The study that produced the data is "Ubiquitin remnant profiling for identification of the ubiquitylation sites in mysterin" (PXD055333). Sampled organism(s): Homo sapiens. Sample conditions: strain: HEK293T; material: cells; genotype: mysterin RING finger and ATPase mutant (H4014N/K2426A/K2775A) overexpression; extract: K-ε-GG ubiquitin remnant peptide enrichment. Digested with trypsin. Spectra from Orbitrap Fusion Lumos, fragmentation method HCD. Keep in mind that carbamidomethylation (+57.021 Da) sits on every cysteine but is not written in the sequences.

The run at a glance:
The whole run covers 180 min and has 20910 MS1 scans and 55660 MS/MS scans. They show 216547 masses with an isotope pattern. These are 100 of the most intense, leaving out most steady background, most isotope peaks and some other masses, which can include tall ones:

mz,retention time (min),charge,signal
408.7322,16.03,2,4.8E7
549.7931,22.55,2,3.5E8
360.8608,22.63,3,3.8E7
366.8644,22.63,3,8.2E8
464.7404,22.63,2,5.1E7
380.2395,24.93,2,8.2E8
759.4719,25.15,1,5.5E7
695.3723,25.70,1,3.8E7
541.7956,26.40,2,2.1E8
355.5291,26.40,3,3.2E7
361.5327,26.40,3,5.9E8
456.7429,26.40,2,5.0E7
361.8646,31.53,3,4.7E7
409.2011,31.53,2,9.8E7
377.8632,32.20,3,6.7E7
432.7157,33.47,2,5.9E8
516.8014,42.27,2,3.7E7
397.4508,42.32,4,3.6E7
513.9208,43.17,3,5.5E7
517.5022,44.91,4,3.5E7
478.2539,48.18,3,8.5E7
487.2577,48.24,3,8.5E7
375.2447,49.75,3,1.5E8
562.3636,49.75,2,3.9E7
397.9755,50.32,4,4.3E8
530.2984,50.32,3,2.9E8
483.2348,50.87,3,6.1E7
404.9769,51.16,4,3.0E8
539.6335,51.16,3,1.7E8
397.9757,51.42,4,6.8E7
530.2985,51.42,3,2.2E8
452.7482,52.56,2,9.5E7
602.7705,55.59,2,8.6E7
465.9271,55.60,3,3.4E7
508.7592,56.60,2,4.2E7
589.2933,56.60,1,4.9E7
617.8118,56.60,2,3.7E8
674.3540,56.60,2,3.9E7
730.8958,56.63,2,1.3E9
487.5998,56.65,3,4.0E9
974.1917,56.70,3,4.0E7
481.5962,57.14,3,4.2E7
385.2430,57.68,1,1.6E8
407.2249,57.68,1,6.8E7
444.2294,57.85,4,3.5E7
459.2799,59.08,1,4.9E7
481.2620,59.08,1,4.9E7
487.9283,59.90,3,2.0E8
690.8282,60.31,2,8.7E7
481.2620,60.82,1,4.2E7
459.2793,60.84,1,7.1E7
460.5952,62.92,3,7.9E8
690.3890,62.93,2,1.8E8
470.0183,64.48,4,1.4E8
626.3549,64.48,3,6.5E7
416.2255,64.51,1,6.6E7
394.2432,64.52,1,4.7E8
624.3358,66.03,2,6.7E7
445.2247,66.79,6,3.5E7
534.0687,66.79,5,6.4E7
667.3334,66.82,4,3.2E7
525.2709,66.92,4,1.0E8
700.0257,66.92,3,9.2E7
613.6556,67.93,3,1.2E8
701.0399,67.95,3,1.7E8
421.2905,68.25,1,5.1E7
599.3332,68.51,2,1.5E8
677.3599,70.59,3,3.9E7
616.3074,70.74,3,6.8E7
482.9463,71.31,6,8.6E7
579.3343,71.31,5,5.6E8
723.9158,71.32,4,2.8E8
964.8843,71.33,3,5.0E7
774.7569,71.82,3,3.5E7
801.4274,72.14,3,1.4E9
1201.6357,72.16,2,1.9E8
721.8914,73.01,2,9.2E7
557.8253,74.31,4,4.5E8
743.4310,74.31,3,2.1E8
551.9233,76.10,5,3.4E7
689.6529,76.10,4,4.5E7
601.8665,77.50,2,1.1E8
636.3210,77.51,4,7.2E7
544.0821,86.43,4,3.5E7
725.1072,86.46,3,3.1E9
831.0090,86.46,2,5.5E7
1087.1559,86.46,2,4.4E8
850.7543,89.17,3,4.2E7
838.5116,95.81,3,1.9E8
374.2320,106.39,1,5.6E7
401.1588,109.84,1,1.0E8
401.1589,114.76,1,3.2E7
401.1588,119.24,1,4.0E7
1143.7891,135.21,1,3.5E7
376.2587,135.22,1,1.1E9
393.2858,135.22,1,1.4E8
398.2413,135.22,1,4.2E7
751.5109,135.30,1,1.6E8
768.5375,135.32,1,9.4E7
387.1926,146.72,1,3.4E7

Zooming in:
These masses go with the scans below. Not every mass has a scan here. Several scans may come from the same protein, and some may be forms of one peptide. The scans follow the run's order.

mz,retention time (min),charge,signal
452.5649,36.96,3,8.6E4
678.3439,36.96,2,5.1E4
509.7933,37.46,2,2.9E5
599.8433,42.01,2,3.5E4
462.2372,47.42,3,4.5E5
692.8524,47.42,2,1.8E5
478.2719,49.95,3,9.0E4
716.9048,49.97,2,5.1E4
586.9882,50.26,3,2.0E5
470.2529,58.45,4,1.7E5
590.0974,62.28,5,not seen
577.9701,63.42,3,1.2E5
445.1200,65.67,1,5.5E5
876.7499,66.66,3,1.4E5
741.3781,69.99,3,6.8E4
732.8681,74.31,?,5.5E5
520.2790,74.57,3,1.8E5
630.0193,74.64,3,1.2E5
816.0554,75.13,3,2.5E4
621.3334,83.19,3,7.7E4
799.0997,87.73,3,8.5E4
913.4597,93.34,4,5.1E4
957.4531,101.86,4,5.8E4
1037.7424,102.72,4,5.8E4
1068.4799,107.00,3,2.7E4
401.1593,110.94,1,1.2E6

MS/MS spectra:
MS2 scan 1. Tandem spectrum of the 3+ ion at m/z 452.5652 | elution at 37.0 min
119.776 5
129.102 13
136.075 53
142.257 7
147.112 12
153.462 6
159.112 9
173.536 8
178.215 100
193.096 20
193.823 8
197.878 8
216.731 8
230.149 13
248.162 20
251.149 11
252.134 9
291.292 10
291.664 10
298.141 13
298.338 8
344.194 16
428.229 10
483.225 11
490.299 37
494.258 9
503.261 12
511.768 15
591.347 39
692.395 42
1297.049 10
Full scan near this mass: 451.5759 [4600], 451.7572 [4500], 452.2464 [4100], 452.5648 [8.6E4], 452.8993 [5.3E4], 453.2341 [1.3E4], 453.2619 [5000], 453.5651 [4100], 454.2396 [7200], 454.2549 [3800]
Identified fragments: 147.112 (y1 +K), 248.162 (y2 +T), 490.299 (y3 +K[GG]), 591.347 (y4 +T), 692.395 (y5 +T), 428.229 (y6^2 +Y), 129.102 (y1-18), 230.149 (y2-18), 511.768 (y8-18^2), 298.141 (b3-18), 483.225 (b5-18), 344.194 (int TK[GG]), 136.075 (imm(Y))
Proposed peptide: ESVQGYTTK[GG]TK, probability 0.99
From: Ubiquitin carboxyl-terminal hydrolase 10 (USP10, Q14694)

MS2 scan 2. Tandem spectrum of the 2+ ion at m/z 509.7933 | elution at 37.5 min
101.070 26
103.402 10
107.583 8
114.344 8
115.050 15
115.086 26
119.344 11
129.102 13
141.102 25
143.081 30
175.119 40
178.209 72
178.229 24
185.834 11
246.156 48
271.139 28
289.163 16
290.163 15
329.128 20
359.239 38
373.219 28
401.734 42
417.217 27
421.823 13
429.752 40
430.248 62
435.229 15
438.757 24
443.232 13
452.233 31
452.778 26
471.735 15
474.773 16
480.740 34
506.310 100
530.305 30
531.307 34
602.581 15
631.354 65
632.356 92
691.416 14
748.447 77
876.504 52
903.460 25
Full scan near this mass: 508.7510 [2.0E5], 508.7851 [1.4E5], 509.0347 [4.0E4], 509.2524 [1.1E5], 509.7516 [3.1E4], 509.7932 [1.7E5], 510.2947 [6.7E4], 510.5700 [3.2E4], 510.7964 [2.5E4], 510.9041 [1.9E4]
Identified fragments: 175.119 (y1 +R), 246.156 (y2 +A), 359.239 (y3 +L), 506.310 (y4 +F), 748.447 (y5 +K[GG]), 876.504 (y6 +Q), 438.757 (y6^2), 143.081 (b2 +AA), 271.139 (b3 +Q), 115.086 (a2), 631.354 (int QK[GG]FL), 101.070 (imm(Q))
Proposed peptide: AAQK[GG]FLAR, probability 0.99
From: BRI3-binding protein (BRI3BP, Q8WY22)

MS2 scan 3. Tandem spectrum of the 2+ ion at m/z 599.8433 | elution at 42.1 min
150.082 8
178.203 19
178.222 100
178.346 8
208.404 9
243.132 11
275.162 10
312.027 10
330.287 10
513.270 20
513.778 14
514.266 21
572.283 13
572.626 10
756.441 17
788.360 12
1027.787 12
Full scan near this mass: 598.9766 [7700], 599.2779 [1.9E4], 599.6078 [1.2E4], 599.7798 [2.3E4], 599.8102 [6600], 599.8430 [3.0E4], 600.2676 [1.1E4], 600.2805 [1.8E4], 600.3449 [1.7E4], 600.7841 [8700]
Identified fragments: 756.441 (y6), 243.132 (b2 +EL)
Proposed peptide: ELLSPGVK[GG]NK, probability 0.55
From: Ubiquitin carboxyl-terminal hydrolase 10 (USP10, Q14694), if the peptide is right

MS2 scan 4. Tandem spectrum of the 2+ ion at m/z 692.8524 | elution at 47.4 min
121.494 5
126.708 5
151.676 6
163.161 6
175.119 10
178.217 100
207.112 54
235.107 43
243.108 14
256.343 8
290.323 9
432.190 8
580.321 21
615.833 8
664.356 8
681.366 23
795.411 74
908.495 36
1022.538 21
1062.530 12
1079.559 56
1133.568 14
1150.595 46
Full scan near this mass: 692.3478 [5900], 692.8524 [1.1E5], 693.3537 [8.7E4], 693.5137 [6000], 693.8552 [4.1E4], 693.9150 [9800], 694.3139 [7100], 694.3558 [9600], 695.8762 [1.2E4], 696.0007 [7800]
Identified fragments: 175.119 (y1 +R), 580.321 (y3 +YK[GG]), 681.366 (y4 +T), 795.411 (y5 +N), 908.495 (y6 +L), 1022.538 (y7 +N), 1079.559 (y8 +G), 1150.595 (y9 +A), 235.107 (b2 +SF), 1062.530 (y8-17), 1133.568 (y9-17), 207.112 (a2), 243.108 (int AGN)
Proposed peptide: SFAGNLNTYK[GG]R, probability 0.99
From: ATP-dependent 6-phosphofructokinase, platelet type (PFKP, Q01813)

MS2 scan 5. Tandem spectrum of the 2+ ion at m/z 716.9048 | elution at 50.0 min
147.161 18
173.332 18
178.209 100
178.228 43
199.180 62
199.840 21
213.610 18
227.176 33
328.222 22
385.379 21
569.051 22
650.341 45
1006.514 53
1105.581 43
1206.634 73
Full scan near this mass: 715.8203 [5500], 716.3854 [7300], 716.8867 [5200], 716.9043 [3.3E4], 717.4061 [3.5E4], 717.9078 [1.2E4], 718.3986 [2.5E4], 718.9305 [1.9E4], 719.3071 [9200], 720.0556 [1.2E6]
Identified fragments: 650.341 (y6), 1006.514 (y8 +NK[GG]), 1105.581 (y9 +V), 1206.634 (y10 +T), 227.176 (b2 +LL), 328.222 (b3 +T), 199.180 (a2)
Proposed peptide: LLTVNK[GG]SSLSEK, probability 0.90
From: Ubiquitin carboxyl-terminal hydrolase 10 (USP10, Q14694)

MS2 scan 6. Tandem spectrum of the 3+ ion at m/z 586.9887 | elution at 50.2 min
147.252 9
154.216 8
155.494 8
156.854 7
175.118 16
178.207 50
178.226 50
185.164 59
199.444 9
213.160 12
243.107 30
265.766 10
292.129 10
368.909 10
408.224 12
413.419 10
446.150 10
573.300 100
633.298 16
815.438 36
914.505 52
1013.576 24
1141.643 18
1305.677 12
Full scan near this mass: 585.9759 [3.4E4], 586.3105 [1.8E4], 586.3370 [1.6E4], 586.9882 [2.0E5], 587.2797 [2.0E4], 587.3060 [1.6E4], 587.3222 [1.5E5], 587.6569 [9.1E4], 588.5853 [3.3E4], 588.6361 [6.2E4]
Identified fragments: 175.118 (y1 +R), 573.300 (y5), 815.438 (y6 +K[GG]), 408.224 (y6^2), 914.505 (y7 +V), 1013.576 (y8 +V), 1141.643 (y9 +Q), 213.160 (b2 +VI), 185.164 (a2), 243.107 (int NQ), 292.129 (int QY)
Proposed peptide: VINQYQVVK[GG]PTAER, probability 0.99
From: Ubiquitin carboxyl-terminal hydrolase 10 (USP10, Q14694)

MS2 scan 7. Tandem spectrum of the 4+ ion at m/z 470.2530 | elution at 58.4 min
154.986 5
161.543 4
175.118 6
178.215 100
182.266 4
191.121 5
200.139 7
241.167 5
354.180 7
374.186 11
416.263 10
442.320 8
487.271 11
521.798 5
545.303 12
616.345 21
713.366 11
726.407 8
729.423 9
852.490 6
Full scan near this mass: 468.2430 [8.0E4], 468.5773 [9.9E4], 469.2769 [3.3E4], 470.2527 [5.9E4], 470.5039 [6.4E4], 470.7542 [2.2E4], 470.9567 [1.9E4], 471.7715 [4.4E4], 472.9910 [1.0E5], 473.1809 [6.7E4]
Identified fragments: 175.118 (y1 +R), 416.263 (y3 +LQ), 545.303 (y4 +E), 616.345 (y5 +A), 729.423 (y6 +I), 374.186 (b2 +K[GG]M), 487.271 (b3 +I)
Proposed peptide: K[GG]MIYEQK[GG]IAELQR, probability 0.90
From: Ubiquitin carboxyl-terminal hydrolase isozyme L5 (UCHL5, Q9Y5K5)

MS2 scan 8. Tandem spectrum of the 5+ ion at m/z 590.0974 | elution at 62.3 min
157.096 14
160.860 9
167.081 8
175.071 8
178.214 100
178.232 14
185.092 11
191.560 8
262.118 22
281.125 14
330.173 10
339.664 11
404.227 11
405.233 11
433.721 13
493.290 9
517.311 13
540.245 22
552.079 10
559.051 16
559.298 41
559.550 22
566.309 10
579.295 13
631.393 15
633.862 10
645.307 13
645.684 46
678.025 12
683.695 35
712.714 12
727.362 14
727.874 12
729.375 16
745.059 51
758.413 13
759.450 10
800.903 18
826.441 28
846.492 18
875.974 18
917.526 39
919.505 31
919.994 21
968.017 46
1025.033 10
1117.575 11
Identified fragments: 826.441 (y12^2), 875.974 (y13^2 +V), 968.017 (y15^2 +PS), 645.684 (y15^3), 1025.033 (y16^2 +N), 683.695 (y16^3), 712.714 (y17^3 +S), 745.059 (y18^3 +P), 175.071 (b2 +SS)
Proposed peptide: SSPSGPSNPSNPSVEEK[GG]LEHLEKQVR, probability 0.60; alternatively SSPSGPSNPSNPSVEEKLEHLEK[GG]QVR, probability 0.30
Positional isomers that this scan does not fully resolve.
From: BRI3-binding protein (BRI3BP, Q8WY22)

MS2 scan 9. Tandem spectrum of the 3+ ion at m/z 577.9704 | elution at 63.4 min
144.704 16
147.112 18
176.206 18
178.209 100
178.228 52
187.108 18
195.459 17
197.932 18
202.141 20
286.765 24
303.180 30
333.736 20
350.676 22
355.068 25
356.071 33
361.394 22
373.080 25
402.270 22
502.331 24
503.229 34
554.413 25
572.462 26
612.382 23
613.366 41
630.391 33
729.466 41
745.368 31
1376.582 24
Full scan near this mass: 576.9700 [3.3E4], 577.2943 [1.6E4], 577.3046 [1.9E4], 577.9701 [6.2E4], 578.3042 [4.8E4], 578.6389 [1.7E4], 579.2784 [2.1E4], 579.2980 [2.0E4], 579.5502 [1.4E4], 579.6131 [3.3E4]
Identified fragments: 147.112 (y1 +K), 502.331 (y3 +K[GG]L), 630.391 (y4 +Q), 729.466 (y5 +V), 503.229 (b4), 745.368 (b6 +IE), 612.382 (y4-18), 613.366 (y4-17)
Proposed peptide: NQM[Oxidation]LIEEEVQK[GG]LK, probability 0.95; alternatively NQM[Oxidation]LIEEEVQKLK[GG], probability 0.05
Positional isomers that this scan does not fully resolve.
From: Ubiquitin carboxyl-terminal hydrolase isozyme L5 (UCHL5, Q9Y5K5)

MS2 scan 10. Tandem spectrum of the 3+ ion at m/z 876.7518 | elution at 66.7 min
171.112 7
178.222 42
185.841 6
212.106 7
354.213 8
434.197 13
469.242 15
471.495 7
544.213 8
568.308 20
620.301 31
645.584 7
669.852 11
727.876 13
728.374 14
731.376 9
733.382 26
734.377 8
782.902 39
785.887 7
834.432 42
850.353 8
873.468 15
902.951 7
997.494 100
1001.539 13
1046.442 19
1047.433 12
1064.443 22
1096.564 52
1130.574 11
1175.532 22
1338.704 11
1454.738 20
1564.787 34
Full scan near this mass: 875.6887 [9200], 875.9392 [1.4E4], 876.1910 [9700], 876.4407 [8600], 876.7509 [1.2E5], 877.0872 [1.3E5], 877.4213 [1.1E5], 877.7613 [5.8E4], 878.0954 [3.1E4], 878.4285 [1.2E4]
Identified fragments: 434.197 (y4), 620.301 (y6 +SV), 733.382 (y7 +L), 834.432 (y8 +T), 997.494 (y9 +Y), 1096.564 (y10 +V), 1338.704 (y11 +K[GG]), 669.852 (y11^2), 734.377 (y12^2 +E), 1564.787 (y13 +P), 782.902 (y13^2), 544.213 (b5), 1064.443 (b10), 1046.442 (b10-18), 1047.433 (b10-17), 171.112 (a2), 469.242 (int PEK[GG]), 568.308 (int PEK[GG]V), 731.376 (int PEK[GG]VY)
Proposed peptide: TPCNAGTFSQPEK[GG]VYTLSVSGDR, probability 0.90
From: Mitotic checkpoint protein BUB3 (BUB3, O43684)

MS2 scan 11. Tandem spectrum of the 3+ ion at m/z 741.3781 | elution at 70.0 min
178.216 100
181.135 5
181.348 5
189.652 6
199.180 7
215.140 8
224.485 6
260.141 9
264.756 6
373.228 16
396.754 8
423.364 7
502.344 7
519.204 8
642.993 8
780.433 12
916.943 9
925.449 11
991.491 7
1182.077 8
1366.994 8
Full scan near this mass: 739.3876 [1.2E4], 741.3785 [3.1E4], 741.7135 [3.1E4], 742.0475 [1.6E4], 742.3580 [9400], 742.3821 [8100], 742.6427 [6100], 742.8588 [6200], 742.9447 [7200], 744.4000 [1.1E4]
Identified fragments: 502.344 (y3 +LK[GG]K), 780.433 (y5 +FM), 925.449 (y14^2), 260.141 (b2 +MK), 373.228 (b3 +I), 916.943 (y14-17^2)
Proposed peptide: MKIPETLEEDQQFMLK[GG]K, probability 0.85
From: Translocation protein SEC63 homolog (SEC63, Q9UGP8)

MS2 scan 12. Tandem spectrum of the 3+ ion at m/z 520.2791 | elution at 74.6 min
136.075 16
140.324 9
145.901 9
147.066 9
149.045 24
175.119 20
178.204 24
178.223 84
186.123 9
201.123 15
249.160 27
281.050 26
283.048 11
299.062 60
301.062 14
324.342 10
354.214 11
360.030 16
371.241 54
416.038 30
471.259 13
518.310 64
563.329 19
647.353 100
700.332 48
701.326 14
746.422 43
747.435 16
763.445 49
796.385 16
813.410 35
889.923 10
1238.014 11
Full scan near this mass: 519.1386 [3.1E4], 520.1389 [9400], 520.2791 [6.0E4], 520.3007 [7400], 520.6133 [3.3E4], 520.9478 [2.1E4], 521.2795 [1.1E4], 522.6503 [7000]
Identified fragments: 175.119 (y1 +R), 371.241 (y3 +PV), 186.123 (y3^2), 518.310 (y4 +F), 647.353 (y5 +E), 746.422 (y6 +V), 471.259 (b3 +DK[GG]I), 700.332 (b5 +ND), 813.410 (b6 +L), 354.214 (y3-17), 796.385 (b6-17)
Proposed peptide: DK[GG]INDLVEFPVR, probability 0.99
From: Ubiquitin carboxyl-terminal hydrolase 19 (USP19, O94966)

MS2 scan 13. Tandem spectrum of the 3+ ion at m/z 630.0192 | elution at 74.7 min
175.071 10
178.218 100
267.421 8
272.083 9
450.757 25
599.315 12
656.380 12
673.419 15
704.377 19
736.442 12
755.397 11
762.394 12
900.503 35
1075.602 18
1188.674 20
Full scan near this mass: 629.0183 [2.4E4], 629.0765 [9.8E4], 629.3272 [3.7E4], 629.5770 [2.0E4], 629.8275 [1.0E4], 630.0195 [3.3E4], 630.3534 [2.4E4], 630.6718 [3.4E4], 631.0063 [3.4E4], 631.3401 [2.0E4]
Identified fragments: 704.377 (y6), 900.503 (y8 +PV), 450.757 (y8^2), 762.394 (b12-18^2), 599.315 (int K[GG]NIE)
Proposed peptide: LIK[GG]NIEYPVDLEISK, probability 0.60
From: Ubiquitin carboxyl-terminal hydrolase 10 (USP10, Q14694), if the peptide is right

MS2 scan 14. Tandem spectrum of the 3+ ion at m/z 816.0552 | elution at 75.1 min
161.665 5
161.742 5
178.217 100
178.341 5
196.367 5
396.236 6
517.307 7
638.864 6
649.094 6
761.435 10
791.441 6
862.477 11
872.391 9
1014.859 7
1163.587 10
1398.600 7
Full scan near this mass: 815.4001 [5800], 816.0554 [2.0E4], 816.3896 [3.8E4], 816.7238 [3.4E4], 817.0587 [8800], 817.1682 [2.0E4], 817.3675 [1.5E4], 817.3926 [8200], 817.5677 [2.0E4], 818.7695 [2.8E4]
Identified fragments: 517.307 (y3 +K[GG]QK), 761.435 (y5 +ML), 862.477 (y6 +T), 1163.587 (y8 +DW), 872.391 (b7), 1398.600 (b11)
Proposed peptide: TLNHQYDYTFDWTMLK[GG]QK, probability 0.90
From: Casein kinase I isoform alpha (CSNK1A1, P48729) (or a close relative)

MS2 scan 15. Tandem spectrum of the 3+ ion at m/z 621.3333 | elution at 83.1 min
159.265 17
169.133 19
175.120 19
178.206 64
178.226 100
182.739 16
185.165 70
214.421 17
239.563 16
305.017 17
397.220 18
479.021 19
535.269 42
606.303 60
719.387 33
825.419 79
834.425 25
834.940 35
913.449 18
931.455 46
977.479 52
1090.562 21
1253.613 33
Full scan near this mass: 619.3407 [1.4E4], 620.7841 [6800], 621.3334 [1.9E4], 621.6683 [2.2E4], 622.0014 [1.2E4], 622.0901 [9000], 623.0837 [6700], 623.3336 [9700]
Identified fragments: 175.120 (y1 +R), 535.269 (y4 +TQM), 606.303 (y5 +A), 719.387 (y6 +I), 977.479 (y8 +EE), 1090.562 (y9 +L), 1253.613 (y10 +Y), 825.419 (y13^2 +PGK[GG]), 185.165 (a2), 397.220 (int PGK[GG])
Proposed peptide: VLPGK[GG]YLEEIATQMR, probability 0.99
From: ATP-dependent 6-phosphofructokinase, platelet type (PFKP, Q01813)

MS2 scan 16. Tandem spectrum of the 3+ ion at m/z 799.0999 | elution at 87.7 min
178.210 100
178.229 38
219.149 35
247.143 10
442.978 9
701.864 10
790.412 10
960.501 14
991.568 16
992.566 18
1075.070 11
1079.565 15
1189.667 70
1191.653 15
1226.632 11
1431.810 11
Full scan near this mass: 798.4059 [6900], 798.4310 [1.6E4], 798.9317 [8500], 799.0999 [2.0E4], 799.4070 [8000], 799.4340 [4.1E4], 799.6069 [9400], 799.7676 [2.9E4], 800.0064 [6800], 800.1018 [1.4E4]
Identified fragments: 991.568 (y8), 1189.667 (y10 +PT), 1431.810 (y11 +K[GG]), 1075.070 (y19^2), 247.143 (b2 +FV), 219.149 (a2), 992.566 (y8+i)
Proposed peptide: FVGGVYGGNIK[GG]PTPFLCLTLK, probability 0.60
From: Pre-mRNA-splicing factor 38A (PRPF38A, Q8NAV1), if the peptide is right

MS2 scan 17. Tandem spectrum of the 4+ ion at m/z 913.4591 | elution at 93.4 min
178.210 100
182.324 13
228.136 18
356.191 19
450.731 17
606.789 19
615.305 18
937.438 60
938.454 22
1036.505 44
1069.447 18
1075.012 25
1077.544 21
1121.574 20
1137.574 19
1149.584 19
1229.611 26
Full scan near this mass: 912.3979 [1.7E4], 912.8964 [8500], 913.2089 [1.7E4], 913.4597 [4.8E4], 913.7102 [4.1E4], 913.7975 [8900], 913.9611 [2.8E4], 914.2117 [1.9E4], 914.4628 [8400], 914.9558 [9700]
Identified fragments: 937.438 (y8), 1036.505 (y9 +V), 1149.584 (y10 +L), 228.136 (b2 +LN), 356.191 (b3 +Q), 1077.544 (y19-17^2)
Proposed peptide: LNQPPEDGISSVK[GG]FSPNTSQFLLVSSWDTSVR at M+1, probability 0.60
From: Mitotic checkpoint protein BUB3 (BUB3, O43684), if the peptide is right

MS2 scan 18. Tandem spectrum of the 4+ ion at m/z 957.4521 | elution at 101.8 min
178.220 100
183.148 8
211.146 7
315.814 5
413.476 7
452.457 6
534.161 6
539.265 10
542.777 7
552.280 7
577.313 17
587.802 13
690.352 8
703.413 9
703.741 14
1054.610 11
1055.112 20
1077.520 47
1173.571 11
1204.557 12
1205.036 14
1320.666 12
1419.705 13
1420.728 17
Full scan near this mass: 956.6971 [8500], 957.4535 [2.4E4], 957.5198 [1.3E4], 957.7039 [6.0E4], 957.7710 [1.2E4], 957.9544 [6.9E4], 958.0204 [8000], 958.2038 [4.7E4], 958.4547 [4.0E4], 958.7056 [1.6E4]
Identified fragments: none made
Proposed peptide: unknown

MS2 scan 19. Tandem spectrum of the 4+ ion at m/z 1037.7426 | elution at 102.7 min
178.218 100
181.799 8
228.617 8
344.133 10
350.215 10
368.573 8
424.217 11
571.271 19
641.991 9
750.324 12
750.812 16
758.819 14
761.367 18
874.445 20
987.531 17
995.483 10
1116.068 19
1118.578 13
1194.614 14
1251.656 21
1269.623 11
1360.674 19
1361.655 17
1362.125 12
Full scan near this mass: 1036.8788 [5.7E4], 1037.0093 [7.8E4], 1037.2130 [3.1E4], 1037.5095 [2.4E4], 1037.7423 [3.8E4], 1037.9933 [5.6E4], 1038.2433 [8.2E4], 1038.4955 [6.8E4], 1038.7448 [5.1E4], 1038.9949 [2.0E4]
Identified fragments: 761.367 (y6), 874.445 (y7 +I), 987.531 (y8 +L), 1118.578 (y9 +M), 1360.674 (y11 +NQ), 1194.614 (y20^2), 571.271 (b5), 424.217 (b4-18)
Proposed peptide: QLAEEPMDTDQGNSMLSAIQSEVAK[GG]NQMLIEEEVQK, probability 0.60
From: a variant or close relative of Ubiquitin carboxyl-terminal hydrolase isozyme L5 (UCHL5, Q9Y5K5), if the peptide is right

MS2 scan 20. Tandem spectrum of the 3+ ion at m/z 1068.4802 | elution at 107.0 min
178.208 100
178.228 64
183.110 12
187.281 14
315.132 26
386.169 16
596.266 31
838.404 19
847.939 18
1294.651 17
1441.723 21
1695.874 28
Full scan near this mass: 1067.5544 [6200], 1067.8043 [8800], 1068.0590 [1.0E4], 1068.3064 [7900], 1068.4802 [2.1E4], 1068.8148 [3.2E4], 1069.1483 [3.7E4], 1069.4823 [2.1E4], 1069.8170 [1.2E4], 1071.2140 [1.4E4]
Identified fragments: 596.266 (y5), 838.404 (y6 +K[GG]), 1294.651 (y10), 1441.723 (y11 +F), 847.939 (y14^2 +PGV), 315.132 (b3 +[Acetyl]-TGN), 386.169 (b4 +A)
Proposed peptide: [Acetyl]-TGNAGEWCLM[Oxidation]ESDPGVFTELIK[GG]GFGCR, probability 0.90
From: Ubiquitin carboxyl-terminal hydrolase isozyme L5 (UCHL5, Q9Y5K5)

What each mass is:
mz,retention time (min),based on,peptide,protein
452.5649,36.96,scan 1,ESVQGYTTK[GG]TK,USP10
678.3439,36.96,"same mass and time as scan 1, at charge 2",ESVQGYTTK[GG]TK,USP10
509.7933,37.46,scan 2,AAQK[GG]FLAR,BRI3BP
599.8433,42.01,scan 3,ELLSPGVK[GG]NK (uncertain),"USP10, if the peptide is right"
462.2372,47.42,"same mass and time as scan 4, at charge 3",SFAGNLNTYK[GG]R,PFKP
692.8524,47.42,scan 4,SFAGNLNTYK[GG]R,PFKP
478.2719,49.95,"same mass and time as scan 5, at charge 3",LLTVNK[GG]SSLSEK,USP10
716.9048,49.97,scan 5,LLTVNK[GG]SSLSEK,USP10
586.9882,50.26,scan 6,VINQYQVVK[GG]PTAER,USP10
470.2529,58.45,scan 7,K[GG]MIYEQK[GG]IAELQR,UCHL5
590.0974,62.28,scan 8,SSPSGPSNPSNPSVEEK[GG]LEHLEKQVR (site uncertain),BRI3BP
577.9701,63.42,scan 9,NQM[Oxidation]LIEEEVQK[GG]LK (site uncertain),UCHL5
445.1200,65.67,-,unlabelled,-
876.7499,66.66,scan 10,TPCNAGTFSQPEK[GG]VYTLSVSGDR,BUB3
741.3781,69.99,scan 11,MKIPETLEEDQQFMLK[GG]K,SEC63
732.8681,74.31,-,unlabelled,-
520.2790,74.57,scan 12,DK[GG]INDLVEFPVR,USP19
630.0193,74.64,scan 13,LIK[GG]NIEYPVDLEISK (uncertain),"USP10, if the peptide is right"
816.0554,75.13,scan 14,TLNHQYDYTFDWTMLK[GG]QK,CSNK1A1 (or a close relative)
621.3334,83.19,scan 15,VLPGK[GG]YLEEIATQMR,PFKP
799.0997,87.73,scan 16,FVGGVYGGNIK[GG]PTPFLCLTLK (uncertain),"PRPF38A, if the peptide is right"
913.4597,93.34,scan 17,LNQPPEDGISSVK[GG]FSPNTSQFLLVSSWDTSVR at M+1 (uncertain),"BUB3, if the peptide is right"
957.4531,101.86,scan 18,unlabelled,-
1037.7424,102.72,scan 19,QLAEEPMDTDQGNSMLSAIQSEVAK[GG]NQMLIEEEVQK (uncertain),"a variant or close relative of UCHL5, if the peptide is right"
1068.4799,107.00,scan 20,[Acetyl]-TGNAGEWCLM[Oxidation]ESDPGVFTELIK[GG]GFGCR,UCHL5
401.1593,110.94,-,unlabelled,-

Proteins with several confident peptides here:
- Scans 1, 5 and 6: 3 peptides of Ubiquitin carboxyl-terminal hydrolase 10 (USP10, Q14694). These scans cover residues 507-518, 654-664 and 772-785 of its 798 residues. Scans 3 and 13 may belong here too.
- Scans 2 and 8: 2 peptides of BRI3-binding protein (BRI3BP, Q8WY22). These scans cover residues 68-75 and 207-232 of its 251 residues.
- Scans 4 and 15: 2 peptides of ATP-dependent 6-phosphofructokinase, platelet type (PFKP, Q01813). These scans cover residues 386-396 and 482-496 of its 784 residues.
- Scans 7, 9 and 20: 3 peptides of Ubiquitin carboxyl-terminal hydrolase isozyme L5 (UCHL5, Q9Y5K5). These scans cover residues 2-28, 228-240 and 267-279 of its 329 residues. Scan 19 may belong here too.